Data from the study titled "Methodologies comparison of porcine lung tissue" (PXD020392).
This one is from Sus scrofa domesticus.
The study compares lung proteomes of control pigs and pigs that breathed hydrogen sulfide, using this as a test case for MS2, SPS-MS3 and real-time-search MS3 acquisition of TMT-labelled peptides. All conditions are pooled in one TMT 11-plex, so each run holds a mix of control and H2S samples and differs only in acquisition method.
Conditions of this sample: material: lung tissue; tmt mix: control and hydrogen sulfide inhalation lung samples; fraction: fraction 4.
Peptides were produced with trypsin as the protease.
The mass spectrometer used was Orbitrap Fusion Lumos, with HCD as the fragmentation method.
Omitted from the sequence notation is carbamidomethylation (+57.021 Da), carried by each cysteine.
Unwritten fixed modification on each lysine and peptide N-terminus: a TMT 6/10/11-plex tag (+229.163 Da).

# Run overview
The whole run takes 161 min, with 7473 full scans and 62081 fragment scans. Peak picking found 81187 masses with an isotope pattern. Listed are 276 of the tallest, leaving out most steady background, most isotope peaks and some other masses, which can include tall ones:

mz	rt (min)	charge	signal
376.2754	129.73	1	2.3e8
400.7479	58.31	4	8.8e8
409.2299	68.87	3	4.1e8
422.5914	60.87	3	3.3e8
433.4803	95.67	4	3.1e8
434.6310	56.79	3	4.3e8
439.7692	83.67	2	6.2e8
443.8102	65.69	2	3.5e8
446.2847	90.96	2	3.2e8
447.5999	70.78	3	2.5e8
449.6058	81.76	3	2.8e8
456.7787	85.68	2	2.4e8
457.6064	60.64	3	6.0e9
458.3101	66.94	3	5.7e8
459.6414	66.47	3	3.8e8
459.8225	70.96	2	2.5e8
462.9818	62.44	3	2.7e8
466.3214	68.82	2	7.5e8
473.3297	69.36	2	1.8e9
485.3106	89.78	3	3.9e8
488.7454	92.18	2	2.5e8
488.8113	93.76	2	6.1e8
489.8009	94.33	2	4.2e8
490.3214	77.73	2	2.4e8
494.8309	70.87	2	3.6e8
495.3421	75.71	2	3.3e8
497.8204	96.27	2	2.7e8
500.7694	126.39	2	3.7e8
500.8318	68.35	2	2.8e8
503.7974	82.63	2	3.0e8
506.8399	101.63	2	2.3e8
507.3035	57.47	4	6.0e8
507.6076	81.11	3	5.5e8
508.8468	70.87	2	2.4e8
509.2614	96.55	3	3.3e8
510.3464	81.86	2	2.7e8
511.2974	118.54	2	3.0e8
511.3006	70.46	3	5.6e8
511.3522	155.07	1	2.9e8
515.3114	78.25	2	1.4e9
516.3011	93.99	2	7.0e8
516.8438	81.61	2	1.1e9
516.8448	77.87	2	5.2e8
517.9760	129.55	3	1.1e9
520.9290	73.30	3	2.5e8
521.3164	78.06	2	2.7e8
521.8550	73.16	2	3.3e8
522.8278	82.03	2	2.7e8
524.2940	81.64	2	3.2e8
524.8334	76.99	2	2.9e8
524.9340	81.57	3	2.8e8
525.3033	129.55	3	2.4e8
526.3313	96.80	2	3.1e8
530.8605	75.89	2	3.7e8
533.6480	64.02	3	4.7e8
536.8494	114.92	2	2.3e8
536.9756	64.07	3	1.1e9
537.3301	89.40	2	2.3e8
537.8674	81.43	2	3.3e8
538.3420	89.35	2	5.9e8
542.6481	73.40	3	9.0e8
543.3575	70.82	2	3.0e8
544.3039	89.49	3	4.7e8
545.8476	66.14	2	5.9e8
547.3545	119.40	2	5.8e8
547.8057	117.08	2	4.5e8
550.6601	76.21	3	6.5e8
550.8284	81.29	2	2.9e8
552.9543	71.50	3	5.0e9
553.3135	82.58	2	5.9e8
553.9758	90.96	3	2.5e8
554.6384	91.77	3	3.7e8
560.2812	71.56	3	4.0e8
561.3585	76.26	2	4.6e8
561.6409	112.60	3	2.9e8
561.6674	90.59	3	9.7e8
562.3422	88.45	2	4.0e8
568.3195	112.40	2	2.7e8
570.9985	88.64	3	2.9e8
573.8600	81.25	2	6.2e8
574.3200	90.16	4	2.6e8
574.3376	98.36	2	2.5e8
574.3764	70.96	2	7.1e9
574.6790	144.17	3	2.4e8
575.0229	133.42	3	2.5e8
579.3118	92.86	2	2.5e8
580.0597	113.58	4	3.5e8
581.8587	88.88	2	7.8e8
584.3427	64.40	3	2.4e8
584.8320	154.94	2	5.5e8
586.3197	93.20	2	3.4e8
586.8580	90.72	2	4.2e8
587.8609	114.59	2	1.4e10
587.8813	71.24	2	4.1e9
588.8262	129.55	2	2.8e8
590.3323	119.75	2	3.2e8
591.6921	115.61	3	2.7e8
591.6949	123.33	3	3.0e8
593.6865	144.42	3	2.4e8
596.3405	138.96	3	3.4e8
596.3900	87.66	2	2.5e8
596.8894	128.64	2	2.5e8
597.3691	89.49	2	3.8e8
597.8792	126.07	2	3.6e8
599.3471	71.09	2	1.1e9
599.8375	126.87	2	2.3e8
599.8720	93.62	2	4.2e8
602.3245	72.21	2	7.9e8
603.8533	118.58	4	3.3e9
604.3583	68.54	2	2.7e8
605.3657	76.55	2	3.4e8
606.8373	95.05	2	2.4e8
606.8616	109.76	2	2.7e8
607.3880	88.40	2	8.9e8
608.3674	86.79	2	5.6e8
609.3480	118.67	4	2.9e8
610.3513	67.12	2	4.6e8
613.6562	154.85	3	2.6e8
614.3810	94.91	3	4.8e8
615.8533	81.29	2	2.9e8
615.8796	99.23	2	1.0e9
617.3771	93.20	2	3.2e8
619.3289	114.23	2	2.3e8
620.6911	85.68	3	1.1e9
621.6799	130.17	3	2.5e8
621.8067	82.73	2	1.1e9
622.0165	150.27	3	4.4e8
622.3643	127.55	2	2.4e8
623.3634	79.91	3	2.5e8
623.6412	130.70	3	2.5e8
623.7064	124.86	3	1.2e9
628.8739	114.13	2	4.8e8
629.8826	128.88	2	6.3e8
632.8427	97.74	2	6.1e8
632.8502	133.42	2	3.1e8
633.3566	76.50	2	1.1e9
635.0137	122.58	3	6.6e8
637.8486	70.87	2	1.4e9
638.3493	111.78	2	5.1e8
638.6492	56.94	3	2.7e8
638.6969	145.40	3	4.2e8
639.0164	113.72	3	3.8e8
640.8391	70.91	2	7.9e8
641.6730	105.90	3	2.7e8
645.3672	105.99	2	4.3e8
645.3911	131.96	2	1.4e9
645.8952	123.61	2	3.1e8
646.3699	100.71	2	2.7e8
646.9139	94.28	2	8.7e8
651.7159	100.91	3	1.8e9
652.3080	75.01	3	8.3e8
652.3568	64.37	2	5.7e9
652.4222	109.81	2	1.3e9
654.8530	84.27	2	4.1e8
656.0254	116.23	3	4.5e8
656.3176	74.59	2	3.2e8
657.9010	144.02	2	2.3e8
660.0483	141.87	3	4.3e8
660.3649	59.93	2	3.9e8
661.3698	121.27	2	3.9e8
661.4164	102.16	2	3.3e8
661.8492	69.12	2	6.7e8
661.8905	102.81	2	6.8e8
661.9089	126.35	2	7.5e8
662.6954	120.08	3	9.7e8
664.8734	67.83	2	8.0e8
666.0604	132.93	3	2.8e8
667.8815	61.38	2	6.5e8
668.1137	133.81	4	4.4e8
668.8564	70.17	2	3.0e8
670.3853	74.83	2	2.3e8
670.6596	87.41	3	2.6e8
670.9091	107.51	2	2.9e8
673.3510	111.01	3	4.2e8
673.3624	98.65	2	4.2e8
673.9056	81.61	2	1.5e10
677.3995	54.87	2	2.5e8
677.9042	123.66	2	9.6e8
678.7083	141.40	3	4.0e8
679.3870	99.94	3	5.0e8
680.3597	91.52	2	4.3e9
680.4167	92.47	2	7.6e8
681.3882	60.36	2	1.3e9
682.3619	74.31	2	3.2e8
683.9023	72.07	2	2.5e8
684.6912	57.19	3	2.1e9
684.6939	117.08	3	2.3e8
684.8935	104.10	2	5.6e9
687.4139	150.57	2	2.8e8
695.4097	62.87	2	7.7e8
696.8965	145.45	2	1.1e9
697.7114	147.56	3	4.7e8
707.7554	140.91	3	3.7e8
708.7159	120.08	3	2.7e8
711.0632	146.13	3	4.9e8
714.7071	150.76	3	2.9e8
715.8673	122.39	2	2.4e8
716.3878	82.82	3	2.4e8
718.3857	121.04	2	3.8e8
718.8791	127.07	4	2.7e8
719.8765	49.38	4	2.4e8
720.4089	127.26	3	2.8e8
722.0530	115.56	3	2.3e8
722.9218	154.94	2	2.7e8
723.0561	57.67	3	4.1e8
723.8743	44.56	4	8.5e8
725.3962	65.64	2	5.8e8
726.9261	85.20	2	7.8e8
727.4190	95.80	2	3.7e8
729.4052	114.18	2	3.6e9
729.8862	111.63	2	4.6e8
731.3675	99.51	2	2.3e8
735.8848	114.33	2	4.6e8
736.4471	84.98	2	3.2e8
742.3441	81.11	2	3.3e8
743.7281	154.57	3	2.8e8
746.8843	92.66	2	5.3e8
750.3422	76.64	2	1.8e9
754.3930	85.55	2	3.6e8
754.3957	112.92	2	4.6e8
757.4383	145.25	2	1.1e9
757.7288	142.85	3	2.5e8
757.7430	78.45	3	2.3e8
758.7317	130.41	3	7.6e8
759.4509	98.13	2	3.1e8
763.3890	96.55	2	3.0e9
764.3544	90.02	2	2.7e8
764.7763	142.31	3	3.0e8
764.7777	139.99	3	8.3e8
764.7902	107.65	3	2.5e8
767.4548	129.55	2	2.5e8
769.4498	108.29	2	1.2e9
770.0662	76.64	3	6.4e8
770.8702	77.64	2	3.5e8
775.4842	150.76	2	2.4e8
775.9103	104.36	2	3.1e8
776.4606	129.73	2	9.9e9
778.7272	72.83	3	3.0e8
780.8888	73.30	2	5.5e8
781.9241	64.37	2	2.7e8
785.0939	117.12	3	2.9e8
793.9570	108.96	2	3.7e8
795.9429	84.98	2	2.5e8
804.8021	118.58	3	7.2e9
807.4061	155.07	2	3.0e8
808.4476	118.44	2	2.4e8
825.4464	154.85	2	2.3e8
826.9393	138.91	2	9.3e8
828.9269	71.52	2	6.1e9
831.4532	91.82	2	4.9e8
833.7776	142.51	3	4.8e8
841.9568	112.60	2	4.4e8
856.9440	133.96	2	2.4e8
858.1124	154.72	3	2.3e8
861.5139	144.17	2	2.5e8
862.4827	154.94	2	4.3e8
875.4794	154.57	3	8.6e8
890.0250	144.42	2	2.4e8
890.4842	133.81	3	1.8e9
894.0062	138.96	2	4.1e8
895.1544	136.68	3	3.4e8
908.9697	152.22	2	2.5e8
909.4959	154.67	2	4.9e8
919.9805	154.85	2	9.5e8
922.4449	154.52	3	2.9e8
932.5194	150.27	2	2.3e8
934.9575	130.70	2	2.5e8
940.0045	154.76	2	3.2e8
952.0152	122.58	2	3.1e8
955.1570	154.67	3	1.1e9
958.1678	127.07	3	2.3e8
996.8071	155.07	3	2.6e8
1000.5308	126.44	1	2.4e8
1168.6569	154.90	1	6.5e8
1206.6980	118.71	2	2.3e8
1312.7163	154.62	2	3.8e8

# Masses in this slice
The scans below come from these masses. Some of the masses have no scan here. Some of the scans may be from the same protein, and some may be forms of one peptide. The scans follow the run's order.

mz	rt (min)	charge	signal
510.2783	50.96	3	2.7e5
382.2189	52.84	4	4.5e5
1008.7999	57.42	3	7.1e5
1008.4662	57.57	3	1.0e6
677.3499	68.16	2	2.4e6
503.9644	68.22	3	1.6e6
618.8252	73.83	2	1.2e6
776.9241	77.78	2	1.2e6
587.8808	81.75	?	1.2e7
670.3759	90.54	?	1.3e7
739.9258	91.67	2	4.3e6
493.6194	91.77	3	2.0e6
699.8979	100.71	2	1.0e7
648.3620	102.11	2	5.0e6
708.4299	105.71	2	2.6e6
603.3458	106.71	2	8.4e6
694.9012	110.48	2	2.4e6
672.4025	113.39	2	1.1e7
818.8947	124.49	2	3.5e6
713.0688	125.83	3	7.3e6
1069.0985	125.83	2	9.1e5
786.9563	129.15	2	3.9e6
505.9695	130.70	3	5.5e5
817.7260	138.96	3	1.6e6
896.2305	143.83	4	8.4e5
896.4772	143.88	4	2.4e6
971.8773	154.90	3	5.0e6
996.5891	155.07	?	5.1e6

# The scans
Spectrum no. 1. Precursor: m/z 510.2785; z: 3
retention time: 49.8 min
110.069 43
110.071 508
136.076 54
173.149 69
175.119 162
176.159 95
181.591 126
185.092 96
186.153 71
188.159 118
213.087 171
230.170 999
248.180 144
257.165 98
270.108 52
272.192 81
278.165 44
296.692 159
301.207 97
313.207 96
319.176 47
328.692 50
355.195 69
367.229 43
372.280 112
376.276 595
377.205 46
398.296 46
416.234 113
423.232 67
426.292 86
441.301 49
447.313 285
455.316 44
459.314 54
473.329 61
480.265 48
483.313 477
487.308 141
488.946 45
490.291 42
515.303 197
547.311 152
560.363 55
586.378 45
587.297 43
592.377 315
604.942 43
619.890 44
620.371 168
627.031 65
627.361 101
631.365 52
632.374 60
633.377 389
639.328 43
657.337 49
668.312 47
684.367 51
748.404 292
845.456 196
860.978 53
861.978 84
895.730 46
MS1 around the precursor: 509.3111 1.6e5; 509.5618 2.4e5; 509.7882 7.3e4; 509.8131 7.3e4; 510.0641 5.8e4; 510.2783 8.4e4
Possible sequences:
1) M(ox)IGHPDGEAK, 99%
Source protein: Family with sequence similarity 111 member A (A0A8D1TJX6)
Identified fragments: {"Imm-H": 110.071, "tag ion": 230.170, "int PDG": 270.108, "y1+": 376.276, "b1+": 377.205, "y6++": 423.232, "b2-CH4SO+": 426.292, "y2+": 447.313, "b3-CH4SO+": 483.313, "precursor-CH4SO+++": 488.946, "b2+": 490.291, "b3+": 547.311, "b4-CH4SO+": 620.371, "y4+": 633.377, "b4+": 684.367, "y5+": 748.404, "y6+": 845.456}

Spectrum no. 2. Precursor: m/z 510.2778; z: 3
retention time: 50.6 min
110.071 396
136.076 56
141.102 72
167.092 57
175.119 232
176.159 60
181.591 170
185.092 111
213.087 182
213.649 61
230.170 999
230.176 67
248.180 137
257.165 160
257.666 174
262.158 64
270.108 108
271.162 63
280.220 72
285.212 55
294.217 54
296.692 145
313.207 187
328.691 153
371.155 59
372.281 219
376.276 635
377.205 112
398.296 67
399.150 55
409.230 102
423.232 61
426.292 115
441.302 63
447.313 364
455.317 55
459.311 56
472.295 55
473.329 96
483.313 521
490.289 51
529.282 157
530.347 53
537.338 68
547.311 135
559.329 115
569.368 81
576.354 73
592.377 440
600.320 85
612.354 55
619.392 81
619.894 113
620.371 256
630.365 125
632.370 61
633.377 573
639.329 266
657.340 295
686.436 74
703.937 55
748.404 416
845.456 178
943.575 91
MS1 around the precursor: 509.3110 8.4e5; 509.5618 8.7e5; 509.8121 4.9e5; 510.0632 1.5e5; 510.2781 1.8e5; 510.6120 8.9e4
Same precursor as scan 1. Shared peaks include that scan's b2+, b3+, y1+, y2+, y4+, y5+, y6+ and y6++.
Possible sequences:
1) M(ox)IGHPDGEAK, 99%
Source protein: Family with sequence similarity 111 member A (A0A8D1TJX6)
Identified fragments: {"Imm-H": 110.071, "tag ion": 230.170, "int PDG": 270.108, "y1+": 376.276, "b1+": 377.205, "int PDGE": 399.150, "y6++": 423.232, "b2-CH4SO+": 426.292, "y2+": 447.313, "b3-CH4SO+": 483.313, "b2+": 490.289, "b3+": 547.311, "y3-NH3+": 559.329, "y3+": 576.354, "b4-CH4SO+": 620.371, "y4+": 633.377, "y5+": 748.404, "y6+": 845.456}

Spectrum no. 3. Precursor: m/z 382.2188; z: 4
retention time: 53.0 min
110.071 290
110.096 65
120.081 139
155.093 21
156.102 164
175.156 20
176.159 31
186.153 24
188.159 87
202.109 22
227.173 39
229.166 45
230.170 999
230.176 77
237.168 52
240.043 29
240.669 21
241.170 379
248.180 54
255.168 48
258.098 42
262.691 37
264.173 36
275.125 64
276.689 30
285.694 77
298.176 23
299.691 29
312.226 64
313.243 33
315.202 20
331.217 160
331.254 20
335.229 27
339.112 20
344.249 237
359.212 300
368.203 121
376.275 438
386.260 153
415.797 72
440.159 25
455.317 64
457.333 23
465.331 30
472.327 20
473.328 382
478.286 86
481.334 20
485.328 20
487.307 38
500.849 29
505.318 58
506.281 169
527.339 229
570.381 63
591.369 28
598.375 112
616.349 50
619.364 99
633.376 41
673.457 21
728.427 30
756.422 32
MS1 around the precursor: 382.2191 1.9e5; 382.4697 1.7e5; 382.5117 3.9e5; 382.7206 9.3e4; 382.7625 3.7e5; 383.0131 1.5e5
Possible sequences:
1) EFLHHQEK, 99%
Source protein: LDL receptor related protein associated protein 1 (A0A8D0T9E3)
Identified fragments: {"Imm-H": 110.071, "Imm-F": 120.081, "tag ion": 230.170, "a1+": 331.217, "b1+": 359.212, "y1+": 376.275, "a2+": 478.286, "y2-H2O+": 487.307, "y2+": 505.318, "b2+": 506.281, "a3+": 591.369, "y3-NH3+": 616.349, "b3+": 619.364, "y3+": 633.376, "a4+": 728.427, "b4+": 756.422}

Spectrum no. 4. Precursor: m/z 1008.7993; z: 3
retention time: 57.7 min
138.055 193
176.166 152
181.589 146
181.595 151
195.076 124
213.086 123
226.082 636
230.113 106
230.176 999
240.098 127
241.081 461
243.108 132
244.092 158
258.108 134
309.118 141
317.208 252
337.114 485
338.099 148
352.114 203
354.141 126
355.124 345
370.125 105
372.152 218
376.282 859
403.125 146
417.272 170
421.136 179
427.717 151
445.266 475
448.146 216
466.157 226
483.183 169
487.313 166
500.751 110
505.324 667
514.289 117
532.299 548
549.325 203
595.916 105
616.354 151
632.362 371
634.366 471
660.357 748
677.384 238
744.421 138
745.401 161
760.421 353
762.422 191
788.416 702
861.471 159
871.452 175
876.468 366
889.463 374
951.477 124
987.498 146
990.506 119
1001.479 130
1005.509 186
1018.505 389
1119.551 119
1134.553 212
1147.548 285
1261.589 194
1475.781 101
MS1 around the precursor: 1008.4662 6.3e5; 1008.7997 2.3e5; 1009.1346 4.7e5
Possible sequences:
1) SQSQQTEENQEENQEENQEEK isolated at M+1, 98%
Source protein: Family with sequence similarity 111 member A (A0A8D1TJX6)
Identified fragments: {"int EN-H2O": 226.082, "int QT": 230.113, "int QE-H2O": 240.098, "int NQ": 243.108, "int EN": 244.092, "int QE": 258.108, "b1+": 317.208, "int ENQ-H2O": 354.141, "int ENQ": 372.152, "y1+": 376.282, "a2+": 417.272, "b2+": 445.266, "y2-H2O+": 487.313, "y2+": 505.324, "b3-H2O+": 514.289, "b3+": 532.299, "y3-H2O+": 616.354, "a4+": 632.362, "y3+": 634.366, "b4+": 660.357, "y4-H2O+": 744.421, "y4-NH3+": 745.401, "a5+": 760.421, "y4+": 762.422, "b5+": 788.416, "a6+": 861.471, "b6-H2O+": 871.452, "y5+": 876.468, "b6+": 889.463, "y6-H2O+": 987.498, "a7+": 990.506, "b7-NH3+": 1001.479, "y6+": 1005.509, "b7+": 1018.505, "a8+": 1119.551, "y7+": 1134.553, "b8+": 1147.548, "b9+": 1261.589}

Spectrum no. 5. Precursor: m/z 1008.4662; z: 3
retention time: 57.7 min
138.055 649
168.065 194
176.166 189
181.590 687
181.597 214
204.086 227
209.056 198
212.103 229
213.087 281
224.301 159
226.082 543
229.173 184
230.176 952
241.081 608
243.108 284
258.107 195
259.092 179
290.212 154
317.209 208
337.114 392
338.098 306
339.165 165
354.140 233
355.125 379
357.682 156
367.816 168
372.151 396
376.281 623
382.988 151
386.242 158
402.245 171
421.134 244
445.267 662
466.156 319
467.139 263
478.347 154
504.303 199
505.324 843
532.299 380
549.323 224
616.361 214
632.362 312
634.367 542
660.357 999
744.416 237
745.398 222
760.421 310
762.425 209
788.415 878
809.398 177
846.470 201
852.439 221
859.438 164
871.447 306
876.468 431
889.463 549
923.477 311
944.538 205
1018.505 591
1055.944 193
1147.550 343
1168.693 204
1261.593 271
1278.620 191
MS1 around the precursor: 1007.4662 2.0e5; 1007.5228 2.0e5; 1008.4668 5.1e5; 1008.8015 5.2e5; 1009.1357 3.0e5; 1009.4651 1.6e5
Possible sequences:
1) SQSQQTEENQEENQEENQEEK, 99%
Source protein: Family with sequence similarity 111 member A (A0A8D1TJX6)
Identified fragments: {"int EE-H2O": 241.081, "int NQ": 243.108, "int EE": 259.092, "int ENQ": 372.151, "y1+": 376.281, "b2+": 445.267, "a3+": 504.303, "y2+": 505.324, "b3+": 532.299, "y3-H2O+": 616.361, "a4+": 632.362, "y3+": 634.367, "b4+": 660.357, "y4-H2O+": 744.416, "y4-NH3+": 745.398, "a5+": 760.421, "y4+": 762.425, "b5+": 788.415, "y5-NH3+": 859.438, "b6-H2O+": 871.447, "y5+": 876.468, "b6+": 889.463, "b7+": 1018.505, "b8+": 1147.550, "b9+": 1261.593}

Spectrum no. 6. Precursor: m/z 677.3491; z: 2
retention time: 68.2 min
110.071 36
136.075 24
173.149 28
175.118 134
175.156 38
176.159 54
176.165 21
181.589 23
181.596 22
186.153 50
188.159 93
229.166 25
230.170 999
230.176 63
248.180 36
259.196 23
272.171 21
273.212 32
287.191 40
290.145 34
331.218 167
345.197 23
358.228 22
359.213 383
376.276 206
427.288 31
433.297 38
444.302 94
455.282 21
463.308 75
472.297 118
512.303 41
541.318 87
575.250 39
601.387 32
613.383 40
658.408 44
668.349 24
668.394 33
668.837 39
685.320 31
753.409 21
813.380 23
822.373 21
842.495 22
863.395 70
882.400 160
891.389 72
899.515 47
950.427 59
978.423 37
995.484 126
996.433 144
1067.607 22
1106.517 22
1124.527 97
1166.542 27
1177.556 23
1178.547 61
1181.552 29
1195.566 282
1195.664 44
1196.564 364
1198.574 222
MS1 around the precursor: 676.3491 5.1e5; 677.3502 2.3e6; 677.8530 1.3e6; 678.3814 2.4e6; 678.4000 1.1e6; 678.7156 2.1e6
Possible sequences: no reliable match

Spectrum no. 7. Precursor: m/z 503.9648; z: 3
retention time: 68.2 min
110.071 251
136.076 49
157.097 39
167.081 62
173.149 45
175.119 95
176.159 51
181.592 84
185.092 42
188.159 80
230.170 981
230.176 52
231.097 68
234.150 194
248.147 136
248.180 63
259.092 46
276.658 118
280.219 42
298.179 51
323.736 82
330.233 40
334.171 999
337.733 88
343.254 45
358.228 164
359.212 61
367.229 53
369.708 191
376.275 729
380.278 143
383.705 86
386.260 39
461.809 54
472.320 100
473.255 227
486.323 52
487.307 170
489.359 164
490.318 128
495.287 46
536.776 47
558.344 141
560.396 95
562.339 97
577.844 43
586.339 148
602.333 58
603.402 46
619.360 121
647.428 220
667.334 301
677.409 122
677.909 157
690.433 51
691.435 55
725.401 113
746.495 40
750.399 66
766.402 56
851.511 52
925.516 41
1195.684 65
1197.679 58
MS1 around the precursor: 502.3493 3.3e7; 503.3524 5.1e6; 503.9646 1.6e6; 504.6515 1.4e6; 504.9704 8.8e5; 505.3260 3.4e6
Possible sequences:
1) ENIHPSLGGK, 99%
Source protein: AT-rich interactive domain-containing protein 4B (ARID4B, A0A8D0SJ70)
Identified fragments: {"Imm-H": 110.071, "tag ion": 230.170, "b1+": 359.212, "y1+": 376.275, "b2+": 473.255, "y3+": 490.318, "a3+": 558.344, "b3+": 586.339, "y4+": 603.402, "y5+": 690.433}

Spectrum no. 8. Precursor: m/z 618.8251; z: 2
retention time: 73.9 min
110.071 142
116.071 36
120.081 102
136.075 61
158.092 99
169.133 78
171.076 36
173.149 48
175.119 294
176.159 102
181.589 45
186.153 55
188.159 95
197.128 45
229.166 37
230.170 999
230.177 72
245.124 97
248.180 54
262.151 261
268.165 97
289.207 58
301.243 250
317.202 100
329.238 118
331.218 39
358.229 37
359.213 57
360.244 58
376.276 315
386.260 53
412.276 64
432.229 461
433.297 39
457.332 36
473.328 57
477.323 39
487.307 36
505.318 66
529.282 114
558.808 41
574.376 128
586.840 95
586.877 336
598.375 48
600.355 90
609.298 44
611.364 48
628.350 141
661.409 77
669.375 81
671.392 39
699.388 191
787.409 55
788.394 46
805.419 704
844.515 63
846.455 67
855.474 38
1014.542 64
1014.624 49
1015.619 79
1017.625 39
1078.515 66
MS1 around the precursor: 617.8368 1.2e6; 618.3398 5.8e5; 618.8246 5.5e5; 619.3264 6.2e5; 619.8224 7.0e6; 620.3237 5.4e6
Possible sequences:
1) SDPVAFESR, 99%
Source protein: MOB kinase activator 3C (MOB3C, A0A8D1F959)
Identified fragments: {"Imm-F": 120.081, "y1-NH3+": 158.092, "y1+": 175.119, "tag ion": 230.170, "y2-NH3+": 245.124, "y2+": 262.151, "int PVA": 268.165, "a1+": 289.207, "b1+": 317.202, "b2+": 432.229, "b3+": 529.282, "a4+": 600.355, "y5+": 609.298, "b4+": 628.350, "a5+": 671.392, "b5+": 699.388, "y7-H2O+": 787.409, "y7-NH3+": 788.394, "y7+": 805.419, "b6+": 846.455}

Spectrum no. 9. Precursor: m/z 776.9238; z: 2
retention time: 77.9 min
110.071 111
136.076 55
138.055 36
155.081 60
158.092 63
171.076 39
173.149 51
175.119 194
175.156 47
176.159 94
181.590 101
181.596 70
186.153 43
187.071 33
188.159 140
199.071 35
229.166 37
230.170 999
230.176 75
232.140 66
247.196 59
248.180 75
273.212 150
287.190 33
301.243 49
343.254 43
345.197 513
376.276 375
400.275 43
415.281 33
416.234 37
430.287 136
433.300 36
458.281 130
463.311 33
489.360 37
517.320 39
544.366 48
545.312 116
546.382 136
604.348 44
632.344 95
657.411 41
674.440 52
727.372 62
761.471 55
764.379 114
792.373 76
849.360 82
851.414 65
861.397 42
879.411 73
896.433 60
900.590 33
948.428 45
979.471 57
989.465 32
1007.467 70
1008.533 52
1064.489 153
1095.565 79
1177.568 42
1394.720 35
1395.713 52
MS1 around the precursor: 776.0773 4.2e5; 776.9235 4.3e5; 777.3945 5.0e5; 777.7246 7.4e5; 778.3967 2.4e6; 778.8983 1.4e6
Possible sequences:
1) DISSCSQGIK, 99%
Source protein: TBC1 domain family member 4 (A0A8D0Z3M6)
Identified fragments: {"tag ion": 230.170, "b1+": 345.197, "y1+": 376.276, "a2+": 430.287, "b2+": 458.281, "y2+": 489.360, "a3+": 517.320, "b3+": 545.312, "y3+": 546.382, "a4+": 604.348, "b4+": 632.344, "y4-NH3+": 657.411, "y4+": 674.440, "y5+": 761.471, "a5+": 764.379, "b5+": 792.373, "a6+": 851.414, "b6-H2O+": 861.397, "b6+": 879.411, "a7+": 979.471, "b7-H2O+": 989.465, "b7+": 1007.467, "y7+": 1008.533, "b8+": 1064.489, "y8+": 1095.565, "b9+": 1177.568}

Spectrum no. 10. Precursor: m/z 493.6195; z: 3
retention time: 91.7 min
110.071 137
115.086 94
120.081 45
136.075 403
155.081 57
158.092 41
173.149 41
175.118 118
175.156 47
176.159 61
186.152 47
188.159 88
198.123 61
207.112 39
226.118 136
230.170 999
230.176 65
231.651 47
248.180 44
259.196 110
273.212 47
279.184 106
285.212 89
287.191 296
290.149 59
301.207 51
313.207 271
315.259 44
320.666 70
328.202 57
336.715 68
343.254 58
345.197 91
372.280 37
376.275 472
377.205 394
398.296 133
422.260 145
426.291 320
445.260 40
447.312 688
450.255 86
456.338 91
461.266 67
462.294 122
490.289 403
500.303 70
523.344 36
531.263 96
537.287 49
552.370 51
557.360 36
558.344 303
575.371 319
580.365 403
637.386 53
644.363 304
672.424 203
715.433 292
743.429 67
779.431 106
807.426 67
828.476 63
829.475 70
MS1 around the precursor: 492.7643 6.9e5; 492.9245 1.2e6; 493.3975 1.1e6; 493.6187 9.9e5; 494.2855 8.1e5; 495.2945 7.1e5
Possible sequences:
1) M(ox)IPGYPQAK, 99%
Source protein: Anoctamin (ANO10, F1SRD2)
Identified fragments: {"Imm-Y": 136.075, "tag ion": 230.170, "y4-NH3++": 328.202, "y4++": 336.715, "y1+": 376.275, "b1+": 377.205, "b2-CH4SO+": 426.291, "y2+": 447.312, "a2+": 462.294, "b2+": 490.289, "b3-CH4SO+": 523.344, "y3-H2O+": 557.360, "y3-NH3+": 558.344, "y3+": 575.371, "b4-CH4SO+": 580.365, "b4+": 644.363, "y4+": 672.424, "b5-CH4SO+": 743.429, "a5+": 779.431, "b5+": 807.426}

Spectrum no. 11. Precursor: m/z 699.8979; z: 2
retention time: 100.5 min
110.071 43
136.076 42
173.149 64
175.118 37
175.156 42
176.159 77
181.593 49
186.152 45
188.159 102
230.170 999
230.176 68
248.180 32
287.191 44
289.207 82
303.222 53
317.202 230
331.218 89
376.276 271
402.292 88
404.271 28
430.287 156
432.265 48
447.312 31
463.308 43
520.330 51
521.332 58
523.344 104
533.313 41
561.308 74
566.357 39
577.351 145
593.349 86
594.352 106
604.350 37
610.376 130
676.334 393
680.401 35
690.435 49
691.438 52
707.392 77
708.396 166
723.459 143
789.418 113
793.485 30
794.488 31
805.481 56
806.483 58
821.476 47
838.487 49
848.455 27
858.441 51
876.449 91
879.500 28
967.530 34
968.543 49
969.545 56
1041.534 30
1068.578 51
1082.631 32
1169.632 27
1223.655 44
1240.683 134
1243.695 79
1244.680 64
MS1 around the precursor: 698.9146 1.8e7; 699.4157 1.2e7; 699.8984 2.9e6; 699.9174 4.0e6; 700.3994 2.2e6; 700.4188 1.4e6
Possible sequences:
1) TTEDLSFK, 99%
Source protein: Tyrosine-protein kinase (YES1, A0A8D1WJS6)
Identified fragments: {"tag ion": 230.170, "a1+": 303.222, "b1+": 331.218, "y1+": 376.276, "a2+": 404.271, "b2+": 432.265, "y2+": 523.344, "a3+": 533.313, "b3+": 561.308, "y3-NH3+": 593.349, "y3+": 610.376, "b4+": 676.334, "y4+": 723.459, "b5+": 789.418, "y5+": 838.487, "a6+": 848.455, "b6-H2O+": 858.441, "b6+": 876.449, "y6+": 967.530, "y7+": 1068.578}
Likely also present: SLYNLGGSK (2+, m/z 698.91): b2+ 430.287, y2+ 463.308, y3+ 520.330, y4+ 577.351, y5+ 690.435, b4+ 707.392

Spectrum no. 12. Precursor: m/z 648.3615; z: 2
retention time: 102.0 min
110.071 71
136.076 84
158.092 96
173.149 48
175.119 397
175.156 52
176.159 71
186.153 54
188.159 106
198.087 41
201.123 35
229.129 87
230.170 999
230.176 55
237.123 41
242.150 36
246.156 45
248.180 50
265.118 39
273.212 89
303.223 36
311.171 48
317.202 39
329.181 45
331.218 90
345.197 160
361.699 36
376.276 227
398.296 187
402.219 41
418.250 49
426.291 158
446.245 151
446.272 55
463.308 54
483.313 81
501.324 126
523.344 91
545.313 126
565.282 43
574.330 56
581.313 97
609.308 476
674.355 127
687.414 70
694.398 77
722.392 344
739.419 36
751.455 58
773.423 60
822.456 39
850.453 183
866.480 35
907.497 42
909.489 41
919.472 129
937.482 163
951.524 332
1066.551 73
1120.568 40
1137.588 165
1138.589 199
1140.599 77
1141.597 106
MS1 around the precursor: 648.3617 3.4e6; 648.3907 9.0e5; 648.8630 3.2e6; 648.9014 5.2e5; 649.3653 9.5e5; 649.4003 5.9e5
Possible sequences:
1) DTYLQSLAR, 99%
Source protein: Ribosomal RNA-processing protein 14/surfeit locus protein 6 C-terminal domain-containing protein (A0A8D0WXT3)
Identified fragments: {"Imm-Y": 136.076, "y1-NH3+": 158.092, "y1+": 175.119, "int SL": 201.123, "y2-NH3+": 229.129, "tag ion": 230.170, "int TY-CO": 237.123, "int LQ": 242.150, "y2+": 246.156, "int TY": 265.118, "int LQS-H2O": 311.171, "a1+": 317.202, "int LQS": 329.181, "b1+": 345.197, "a2+": 418.250, "b2+": 446.245, "y4+": 446.272, "y5+": 574.330, "a3+": 581.313, "b3+": 609.308, "y6+": 687.414, "a4+": 694.398, "b4+": 722.392, "a5+": 822.456, "b5+": 850.453, "a6+": 909.489, "b6-H2O+": 919.472, "b6+": 937.482, "y8+": 951.524}

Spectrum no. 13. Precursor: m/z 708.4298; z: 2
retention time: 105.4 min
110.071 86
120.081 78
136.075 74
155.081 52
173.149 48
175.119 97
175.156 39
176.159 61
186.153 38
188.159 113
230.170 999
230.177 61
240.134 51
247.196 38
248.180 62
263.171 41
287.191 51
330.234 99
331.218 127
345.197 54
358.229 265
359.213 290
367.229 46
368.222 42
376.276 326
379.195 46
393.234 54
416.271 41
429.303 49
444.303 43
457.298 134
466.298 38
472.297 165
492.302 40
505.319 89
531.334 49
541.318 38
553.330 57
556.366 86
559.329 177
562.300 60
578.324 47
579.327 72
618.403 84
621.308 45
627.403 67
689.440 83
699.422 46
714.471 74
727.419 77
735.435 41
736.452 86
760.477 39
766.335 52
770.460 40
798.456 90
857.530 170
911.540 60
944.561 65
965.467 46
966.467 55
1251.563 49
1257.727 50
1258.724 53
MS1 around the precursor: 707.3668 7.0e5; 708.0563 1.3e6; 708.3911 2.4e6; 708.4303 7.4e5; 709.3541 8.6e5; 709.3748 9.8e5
Possible sequences:
1) ELSPAALEK, 99%
Source protein: Ribosomal RNA-processing protein 14/surfeit locus protein 6 C-terminal domain-containing protein (A0A8D0WXT3)
Identified fragments: {"tag ion": 230.170, "int PAA": 240.134, "a1+": 331.218, "b1+": 359.213, "y1+": 376.276, "a2+": 444.303, "b2+": 472.297, "y2+": 505.319, "a3+": 531.334, "b3-H2O+": 541.318, "b3+": 559.329, "y3+": 618.403, "y4+": 689.440, "precursor-H2O++": 699.422, "b5+": 727.419, "y5+": 760.477, "a6+": 770.460, "b6+": 798.456, "y6+": 857.530, "b7+": 911.540, "y7+": 944.561}

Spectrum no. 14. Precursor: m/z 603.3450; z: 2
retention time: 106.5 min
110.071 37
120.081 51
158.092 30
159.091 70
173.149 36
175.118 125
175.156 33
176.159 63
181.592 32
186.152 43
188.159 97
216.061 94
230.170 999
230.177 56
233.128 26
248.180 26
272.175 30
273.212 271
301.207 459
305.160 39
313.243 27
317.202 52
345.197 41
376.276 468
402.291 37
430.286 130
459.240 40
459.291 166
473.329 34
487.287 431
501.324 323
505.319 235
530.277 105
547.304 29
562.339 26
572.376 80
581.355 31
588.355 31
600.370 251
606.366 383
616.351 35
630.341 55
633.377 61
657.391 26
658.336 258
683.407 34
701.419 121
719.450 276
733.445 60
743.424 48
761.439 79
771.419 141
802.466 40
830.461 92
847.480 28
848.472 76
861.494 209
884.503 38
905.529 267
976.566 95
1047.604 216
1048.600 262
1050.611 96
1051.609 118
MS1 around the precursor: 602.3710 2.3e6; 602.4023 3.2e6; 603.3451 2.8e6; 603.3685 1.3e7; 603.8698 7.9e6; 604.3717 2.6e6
Possible sequences:
1) DGGAQLLFR, 90%
Source protein: Anoctamin (ANO10, F1SRD2)
Identified fragments: {"Imm-F": 120.081, "y1-NH3+": 158.092, "y1+": 175.118, "tag ion": 230.170, "y2-NH3+": 305.160, "a1+": 317.202, "b1+": 345.197, "b3+": 459.240, "b4+": 530.277, "a5+": 630.341, "b5+": 658.336, "a6+": 743.424, "b6+": 771.419, "y8+": 861.494, "b7+": 884.503}

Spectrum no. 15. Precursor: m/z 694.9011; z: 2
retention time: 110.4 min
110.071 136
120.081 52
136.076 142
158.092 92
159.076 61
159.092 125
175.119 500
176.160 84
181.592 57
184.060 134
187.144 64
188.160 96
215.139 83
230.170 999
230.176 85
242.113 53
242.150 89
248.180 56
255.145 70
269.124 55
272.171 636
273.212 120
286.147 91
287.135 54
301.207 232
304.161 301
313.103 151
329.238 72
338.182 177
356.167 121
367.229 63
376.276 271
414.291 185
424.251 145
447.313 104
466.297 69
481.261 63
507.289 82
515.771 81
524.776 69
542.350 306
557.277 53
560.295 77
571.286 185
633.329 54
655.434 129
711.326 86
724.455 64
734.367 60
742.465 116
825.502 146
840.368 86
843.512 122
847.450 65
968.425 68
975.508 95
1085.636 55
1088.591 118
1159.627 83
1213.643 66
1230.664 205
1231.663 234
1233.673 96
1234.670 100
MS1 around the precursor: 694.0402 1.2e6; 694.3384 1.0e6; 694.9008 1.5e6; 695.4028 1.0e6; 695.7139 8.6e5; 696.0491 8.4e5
Possible sequences:
1) ALQLSTLEER, 99%
Source protein: N-alpha-acetyltransferase 16, NatA auxiliary subunit (A0A8D0PPH0)
Identified fragments: {"y1-NH3+": 158.092, "y1+": 175.119, "tag ion": 230.170, "a1+": 273.212, "y2-H2O+": 286.147, "y2-NH3+": 287.135, "b1+": 301.207, "y2+": 304.161, "b2+": 414.291, "b3+": 542.350, "b4+": 655.434, "b5-H2O+": 724.455, "y6+": 734.367, "b5+": 742.465, "b6-H2O+": 825.502, "b6+": 843.512, "y7+": 847.450, "y8+": 975.508, "b8+": 1085.636, "y9+": 1088.591}

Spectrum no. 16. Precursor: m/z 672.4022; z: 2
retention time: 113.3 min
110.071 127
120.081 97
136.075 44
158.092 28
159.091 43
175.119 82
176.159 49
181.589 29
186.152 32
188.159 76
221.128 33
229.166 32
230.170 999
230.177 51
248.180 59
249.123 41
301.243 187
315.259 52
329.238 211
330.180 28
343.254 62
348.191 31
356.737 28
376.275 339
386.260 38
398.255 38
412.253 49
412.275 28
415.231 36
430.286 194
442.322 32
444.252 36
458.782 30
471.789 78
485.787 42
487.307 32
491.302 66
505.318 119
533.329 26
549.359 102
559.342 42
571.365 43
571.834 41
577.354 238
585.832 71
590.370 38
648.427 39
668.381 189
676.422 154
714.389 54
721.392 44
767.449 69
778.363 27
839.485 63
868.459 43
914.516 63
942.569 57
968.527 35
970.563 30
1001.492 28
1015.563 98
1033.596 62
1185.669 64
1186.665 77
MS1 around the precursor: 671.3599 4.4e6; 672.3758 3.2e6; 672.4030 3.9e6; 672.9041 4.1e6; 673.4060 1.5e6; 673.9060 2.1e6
Possible sequences:
1) VTFVYEK, 99%
Source protein: Family with sequence similarity 111 member A (A0A8D1TJX6)
Identified fragments: {"Imm-F": 120.081, "Imm-Y": 136.075, "int TF-CO": 221.128, "tag ion": 230.170, "int TF": 249.123, "a1+": 301.243, "b1+": 329.238, "int TFV-H2O": 330.180, "int TFV": 348.191, "y1+": 376.275, "b2-H2O+": 412.275, "b2+": 430.286, "y2-H2O+": 487.307, "y2+": 505.318, "a3+": 549.359, "b3-H2O+": 559.342, "b3+": 577.354, "a4+": 648.427, "y3+": 668.381, "b4+": 676.422, "y4+": 767.449, "b5+": 839.485, "y5+": 914.516, "b6+": 968.527, "y6+": 1015.563}

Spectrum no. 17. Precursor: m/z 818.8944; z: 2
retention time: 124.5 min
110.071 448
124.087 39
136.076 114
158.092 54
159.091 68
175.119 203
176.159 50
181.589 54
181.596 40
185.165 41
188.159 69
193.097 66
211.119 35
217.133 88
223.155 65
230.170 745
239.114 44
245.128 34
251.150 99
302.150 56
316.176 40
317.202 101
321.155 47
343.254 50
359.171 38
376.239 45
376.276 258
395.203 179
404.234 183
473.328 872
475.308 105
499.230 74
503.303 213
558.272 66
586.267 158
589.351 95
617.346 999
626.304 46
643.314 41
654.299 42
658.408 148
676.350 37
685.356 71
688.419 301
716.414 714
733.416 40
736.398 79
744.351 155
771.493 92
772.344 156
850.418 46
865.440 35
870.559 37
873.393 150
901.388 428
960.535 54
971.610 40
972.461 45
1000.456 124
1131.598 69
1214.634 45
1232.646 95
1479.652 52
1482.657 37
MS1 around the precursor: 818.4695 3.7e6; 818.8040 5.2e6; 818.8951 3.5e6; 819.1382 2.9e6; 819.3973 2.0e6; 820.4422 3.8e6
Possible sequences:
1) DD(-h2o)GSWEVIEGYR, 40%
2) D(-h2o)DGSWEVIEGYR, 40%
3) DDGS(-h2o)WEVIEGYR, 5%
Localization is not certain.
Source protein: Glutamate dehydrogenase 1, mitochondrial (GLUD1, P42174)
Identified fragments (top candidate): {"Imm-Y": 136.076, "y1-NH3+": 158.092, "Imm-W": 159.091, "y1+": 175.119, "tag ion": 230.170, "a1+": 317.202, "y2-NH3+": 321.155, "y3+": 395.203, "b3+": 499.230, "a4+": 558.272, "b4+": 586.267, "y6+": 736.398, "a5+": 744.351, "b5+": 772.344, "y7+": 865.440, "a6+": 873.393, "b6+": 901.388, "a7+": 972.461, "b7+": 1000.456}

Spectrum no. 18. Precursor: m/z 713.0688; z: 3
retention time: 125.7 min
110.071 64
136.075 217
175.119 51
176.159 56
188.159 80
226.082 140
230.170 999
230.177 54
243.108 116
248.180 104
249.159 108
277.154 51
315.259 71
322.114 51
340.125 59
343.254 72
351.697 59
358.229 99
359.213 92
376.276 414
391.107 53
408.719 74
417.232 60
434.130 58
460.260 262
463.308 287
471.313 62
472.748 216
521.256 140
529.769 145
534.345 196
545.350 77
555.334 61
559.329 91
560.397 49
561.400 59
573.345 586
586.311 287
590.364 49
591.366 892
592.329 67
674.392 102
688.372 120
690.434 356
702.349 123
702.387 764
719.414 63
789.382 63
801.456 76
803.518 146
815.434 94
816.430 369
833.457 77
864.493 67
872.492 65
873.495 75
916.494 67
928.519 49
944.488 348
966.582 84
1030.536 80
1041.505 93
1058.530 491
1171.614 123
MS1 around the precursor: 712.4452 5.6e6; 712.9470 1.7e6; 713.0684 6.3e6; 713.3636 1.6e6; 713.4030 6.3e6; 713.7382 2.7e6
Possible sequences:
1) ETLENQNLYLVGASK, 99%
Source protein: Anoctamin (ANO10, F1SRD2)
Identified fragments: {"Imm-Y": 136.075, "tag ion": 230.170, "int NQ": 243.108, "int LY-CO": 249.159, "int LY": 277.154, "b1+": 359.213, "y1+": 376.276, "b2+": 460.260, "y2+": 463.308, "y3+": 534.345, "a3+": 545.350, "b3-H2O+": 555.334, "b3+": 573.345, "y4+": 591.366, "a4+": 674.392, "y5+": 690.434, "b4+": 702.387, "y6+": 803.518, "b5+": 816.430, "a6+": 916.494, "b6+": 944.488, "y7+": 966.582, "a7+": 1030.536, "b7-NH3+": 1041.505, "b7+": 1058.530, "b8+": 1171.614}

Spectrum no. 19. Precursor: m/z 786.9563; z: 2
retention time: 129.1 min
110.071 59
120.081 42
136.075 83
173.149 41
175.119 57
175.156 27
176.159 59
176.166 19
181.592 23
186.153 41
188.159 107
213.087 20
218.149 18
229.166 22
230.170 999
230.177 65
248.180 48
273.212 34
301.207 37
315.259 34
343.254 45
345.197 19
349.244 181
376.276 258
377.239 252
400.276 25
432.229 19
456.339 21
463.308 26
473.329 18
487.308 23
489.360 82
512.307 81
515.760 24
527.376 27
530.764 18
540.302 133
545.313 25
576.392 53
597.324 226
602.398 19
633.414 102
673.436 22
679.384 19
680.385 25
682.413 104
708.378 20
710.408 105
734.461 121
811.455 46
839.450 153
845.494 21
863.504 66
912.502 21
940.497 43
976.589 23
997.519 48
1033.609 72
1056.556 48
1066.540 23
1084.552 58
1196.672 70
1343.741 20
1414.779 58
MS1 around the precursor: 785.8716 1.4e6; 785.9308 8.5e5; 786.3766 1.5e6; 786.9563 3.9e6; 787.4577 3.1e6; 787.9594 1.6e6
Possible sequences:
1) FYGLETGSLK, 99%
Source protein: Phytanoyl-CoA dioxygenase, peroxisomal (PHYH, A0A8D1SSJ3)
Identified fragments: {"Imm-F": 120.081, "Imm-Y": 136.075, "tag ion": 230.170, "a1+": 349.244, "y1+": 376.276, "b1+": 377.239, "y2+": 489.360, "a2+": 512.307, "b2+": 540.302, "y3+": 576.392, "b3+": 597.324, "y4+": 633.414, "a4+": 682.413, "b4+": 710.408, "y5+": 734.461, "a5+": 811.455, "b5+": 839.450, "y6-H2O+": 845.494, "y6+": 863.504, "a6+": 912.502, "b6+": 940.497, "y7+": 976.589, "b7+": 997.519, "y8+": 1033.609, "a8+": 1056.556, "b8-H2O+": 1066.540, "b8+": 1084.552, "y9+": 1196.672}

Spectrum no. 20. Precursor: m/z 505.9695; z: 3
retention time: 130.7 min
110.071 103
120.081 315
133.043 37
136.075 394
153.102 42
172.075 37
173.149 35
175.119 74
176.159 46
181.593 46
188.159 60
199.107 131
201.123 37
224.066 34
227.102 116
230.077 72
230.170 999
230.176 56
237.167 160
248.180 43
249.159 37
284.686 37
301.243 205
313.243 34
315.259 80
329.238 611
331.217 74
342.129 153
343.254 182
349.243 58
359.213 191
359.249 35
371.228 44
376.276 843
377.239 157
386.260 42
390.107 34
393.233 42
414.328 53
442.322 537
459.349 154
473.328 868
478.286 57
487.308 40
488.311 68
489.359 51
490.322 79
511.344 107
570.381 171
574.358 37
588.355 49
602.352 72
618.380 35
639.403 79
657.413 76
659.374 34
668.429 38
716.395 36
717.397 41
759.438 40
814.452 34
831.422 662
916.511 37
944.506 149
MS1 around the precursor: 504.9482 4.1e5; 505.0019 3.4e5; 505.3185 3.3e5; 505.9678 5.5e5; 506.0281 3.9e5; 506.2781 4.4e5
Possible sequences: not identified

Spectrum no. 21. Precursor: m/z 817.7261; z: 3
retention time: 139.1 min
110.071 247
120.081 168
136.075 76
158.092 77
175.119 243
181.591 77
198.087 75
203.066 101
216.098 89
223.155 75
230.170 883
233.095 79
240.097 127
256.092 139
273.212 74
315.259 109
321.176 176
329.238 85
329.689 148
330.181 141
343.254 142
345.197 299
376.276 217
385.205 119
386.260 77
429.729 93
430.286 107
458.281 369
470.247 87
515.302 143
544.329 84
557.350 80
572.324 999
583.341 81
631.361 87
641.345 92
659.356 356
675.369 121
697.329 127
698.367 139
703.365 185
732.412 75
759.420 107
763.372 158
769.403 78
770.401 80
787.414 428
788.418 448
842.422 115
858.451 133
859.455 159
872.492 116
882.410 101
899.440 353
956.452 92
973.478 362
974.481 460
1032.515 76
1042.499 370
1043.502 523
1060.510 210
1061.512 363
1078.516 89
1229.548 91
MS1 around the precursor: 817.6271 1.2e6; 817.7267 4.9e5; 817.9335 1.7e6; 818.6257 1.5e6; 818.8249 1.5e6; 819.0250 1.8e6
Possible sequences:
1) PAGGADGSGVEAELEANPFYDR, 90%
Source protein: MOB kinase activator 3C (MOB3C, A0A8D1F959)
Identified fragments: {"Imm-F": 120.081, "Imm-Y": 136.075, "y1-NH3+": 158.092, "y1+": 175.119, "tag ion": 230.170, "b5+": 583.341, "y5+": 697.329, "b6+": 698.367, "b8+": 842.422, "y7+": 882.410, "b9+": 899.440}

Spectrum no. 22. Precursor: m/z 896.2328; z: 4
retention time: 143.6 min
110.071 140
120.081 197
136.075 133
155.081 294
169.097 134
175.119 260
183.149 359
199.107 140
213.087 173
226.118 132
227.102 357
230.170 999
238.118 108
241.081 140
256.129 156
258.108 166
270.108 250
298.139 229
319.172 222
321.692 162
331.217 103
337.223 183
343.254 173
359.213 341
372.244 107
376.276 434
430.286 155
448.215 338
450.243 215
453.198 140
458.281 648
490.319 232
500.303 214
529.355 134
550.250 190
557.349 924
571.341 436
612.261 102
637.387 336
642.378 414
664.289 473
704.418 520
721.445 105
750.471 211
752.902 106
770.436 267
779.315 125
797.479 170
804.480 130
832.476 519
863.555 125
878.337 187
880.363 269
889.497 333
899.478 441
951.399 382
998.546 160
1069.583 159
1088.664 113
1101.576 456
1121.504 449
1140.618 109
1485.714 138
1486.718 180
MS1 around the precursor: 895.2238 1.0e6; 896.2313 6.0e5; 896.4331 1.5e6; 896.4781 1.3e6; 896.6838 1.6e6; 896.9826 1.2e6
Possible sequences:
1) AAQAAQEVAAPAPPPEEPGPEAQGPGALLFNK, 90%
Source protein: Ribosomal RNA-processing protein 14/surfeit locus protein 6 C-terminal domain-containing protein (A0A8D0WXT3)
Identified fragments: {"Imm-F": 120.081, "int PGA": 226.118, "tag ion": 230.170, "int PEA": 298.139, "b2+": 372.244, "y1+": 376.276, "int PPEE": 453.198, "y2+": 490.319, "b3+": 500.303, "int PPPEE": 550.250, "b4+": 571.341, "y3+": 637.387, "b5+": 642.378, "y4+": 750.471, "b6+": 770.436, "y5+": 863.555, "b7+": 899.478, "b8+": 998.546, "b9+": 1069.583, "y8+": 1088.664, "b10+": 1140.618}

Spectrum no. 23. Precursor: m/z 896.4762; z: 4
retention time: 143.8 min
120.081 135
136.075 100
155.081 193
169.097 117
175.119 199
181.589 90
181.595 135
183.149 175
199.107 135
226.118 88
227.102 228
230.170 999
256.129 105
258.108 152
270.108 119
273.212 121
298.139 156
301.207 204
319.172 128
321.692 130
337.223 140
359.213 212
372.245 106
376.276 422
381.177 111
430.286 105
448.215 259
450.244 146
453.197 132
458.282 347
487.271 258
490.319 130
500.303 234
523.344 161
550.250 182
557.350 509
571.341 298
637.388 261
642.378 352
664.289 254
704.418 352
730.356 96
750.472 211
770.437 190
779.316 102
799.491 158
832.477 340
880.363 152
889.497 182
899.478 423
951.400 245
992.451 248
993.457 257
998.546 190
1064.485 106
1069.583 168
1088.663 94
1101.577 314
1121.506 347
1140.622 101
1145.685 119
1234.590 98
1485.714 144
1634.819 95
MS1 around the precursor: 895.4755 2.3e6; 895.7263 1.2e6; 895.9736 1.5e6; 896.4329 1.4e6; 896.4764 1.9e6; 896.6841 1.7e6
Relative to scan 22, this peptide measures about 0.97 Da heavier. Shared peaks include that scan's b8+, b9+, b10+, y1+, y2+, y3+, y4+ and y8+.
Possible sequences:
1) AAQAAQEVAAPAPPPEEPGPEAQ(deam)GPGALLFNK, 85%
2) AAQAAQEVAAPAPPPEEPGPEAQGPGALLFNK isolated at M+1, 5%
The extra dalton could be deamidation or an isotope peak.
Source protein: Ribosomal RNA-processing protein 14/surfeit locus protein 6 C-terminal domain-containing protein (A0A8D0WXT3)
Identified fragments (top candidate): {"Imm-F": 120.081, "int PGA": 226.118, "tag ion": 230.170, "int AQ(deam)G": 258.108, "a1+": 273.212, "int PEA": 298.139, "b1+": 301.207, "b2+": 372.245, "y1+": 376.276, "int EPGP": 381.177, "int PPEE": 453.197, "y2+": 490.319, "b3+": 500.303, "int PPPEE": 550.250, "b4+": 571.341, "y3+": 637.388, "b5+": 642.378, "y4+": 750.472, "b6+": 770.437, "b7+": 899.478, "b8+": 998.546, "b9+": 1069.583, "y8+": 1088.663, "b10+": 1140.622, "y9+": 1145.685}

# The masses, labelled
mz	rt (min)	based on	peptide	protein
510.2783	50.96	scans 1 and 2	M(ox)IGHPDGEAK	Family with sequence similarity 111 member A (A0A8D1TJX6)
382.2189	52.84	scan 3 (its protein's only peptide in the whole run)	EFLHHQEK	LDL receptor related protein associated protein 1 (A0A8D0T9E3) (rests on one peptide)
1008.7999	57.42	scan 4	SQSQQTEENQEENQEENQEEK isolated at M+1	Family with sequence similarity 111 member A (A0A8D1TJX6)
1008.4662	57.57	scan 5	SQSQQTEENQEENQEENQEEK	Family with sequence similarity 111 member A (A0A8D1TJX6)
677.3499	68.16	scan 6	unassigned	-
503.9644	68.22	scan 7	ENIHPSLGGK	ARID4B
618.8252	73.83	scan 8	SDPVAFESR	MOB3C
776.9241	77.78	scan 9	DISSCSQGIK	TBC1 domain family member 4 (A0A8D0Z3M6)
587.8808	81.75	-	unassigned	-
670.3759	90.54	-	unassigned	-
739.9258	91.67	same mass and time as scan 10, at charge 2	M(ox)IPGYPQAK	ANO10
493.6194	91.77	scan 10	M(ox)IPGYPQAK	ANO10
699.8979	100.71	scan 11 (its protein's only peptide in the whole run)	TTEDLSFK	YES1 (rests on one peptide)
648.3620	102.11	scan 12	DTYLQSLAR	Ribosomal RNA-processing protein 14/surfeit locus protein 6 C-terminal domain-containing protein (A0A8D0WXT3)
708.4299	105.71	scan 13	ELSPAALEK	Ribosomal RNA-processing protein 14/surfeit locus protein 6 C-terminal domain-containing protein (A0A8D0WXT3)
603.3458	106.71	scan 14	DGGAQLLFR	ANO10
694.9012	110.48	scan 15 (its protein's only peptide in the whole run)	ALQLSTLEER	N-alpha-acetyltransferase 16, NatA auxiliary subunit (A0A8D0PPH0) (rests on one peptide)
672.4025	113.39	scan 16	VTFVYEK	Family with sequence similarity 111 member A (A0A8D1TJX6)
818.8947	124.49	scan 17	DD(-h2o)GSWEVIEGYR (site uncertain)	GLUD1
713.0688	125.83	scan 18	ETLENQNLYLVGASK	ANO10
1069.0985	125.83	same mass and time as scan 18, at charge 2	ETLENQNLYLVGASK	ANO10
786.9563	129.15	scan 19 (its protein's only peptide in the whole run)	FYGLETGSLK	PHYH (rests on one peptide)
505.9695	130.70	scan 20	unassigned	-
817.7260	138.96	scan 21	PAGGADGSGVEAELEANPFYDR	MOB3C
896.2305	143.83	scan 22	AAQAAQEVAAPAPPPEEPGPEAQGPGALLFNK	Ribosomal RNA-processing protein 14/surfeit locus protein 6 C-terminal domain-containing protein (A0A8D0WXT3)
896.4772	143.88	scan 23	AAQAAQEVAAPAPPPEEPGPEAQ(deam)GPGALLFNK	Ribosomal RNA-processing protein 14/surfeit locus protein 6 C-terminal domain-containing protein (A0A8D0WXT3)
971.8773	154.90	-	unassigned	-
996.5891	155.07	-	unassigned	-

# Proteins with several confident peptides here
- Scans 1, 2, 4, 5 and 16: 3 peptides of Family with sequence similarity 111 member A (A0A8D1TJX6). These scans cover residues 132-152, 393-399 and 457-466 of its 589 residues.
- Scans 8 and 21: 2 peptides of MOB kinase activator 3C (MOB3C, A0A8D1F959). These scans cover residues 80-101 and 112-120 of its 558 residues.
- Scans 10, 14 and 18: 3 peptides of Anoctamin (ANO10, F1SRD2). These scans cover residues 102-110, 119-133 and 199-207 of its 717 residues.
- Scans 12, 13, 22 and 23: 3 peptides of Ribosomal RNA-processing protein 14/surfeit locus protein 6 C-terminal domain-containing protein (A0A8D0WXT3). These scans cover residues 27-35, 148-156 and 180-211 of its 370 residues.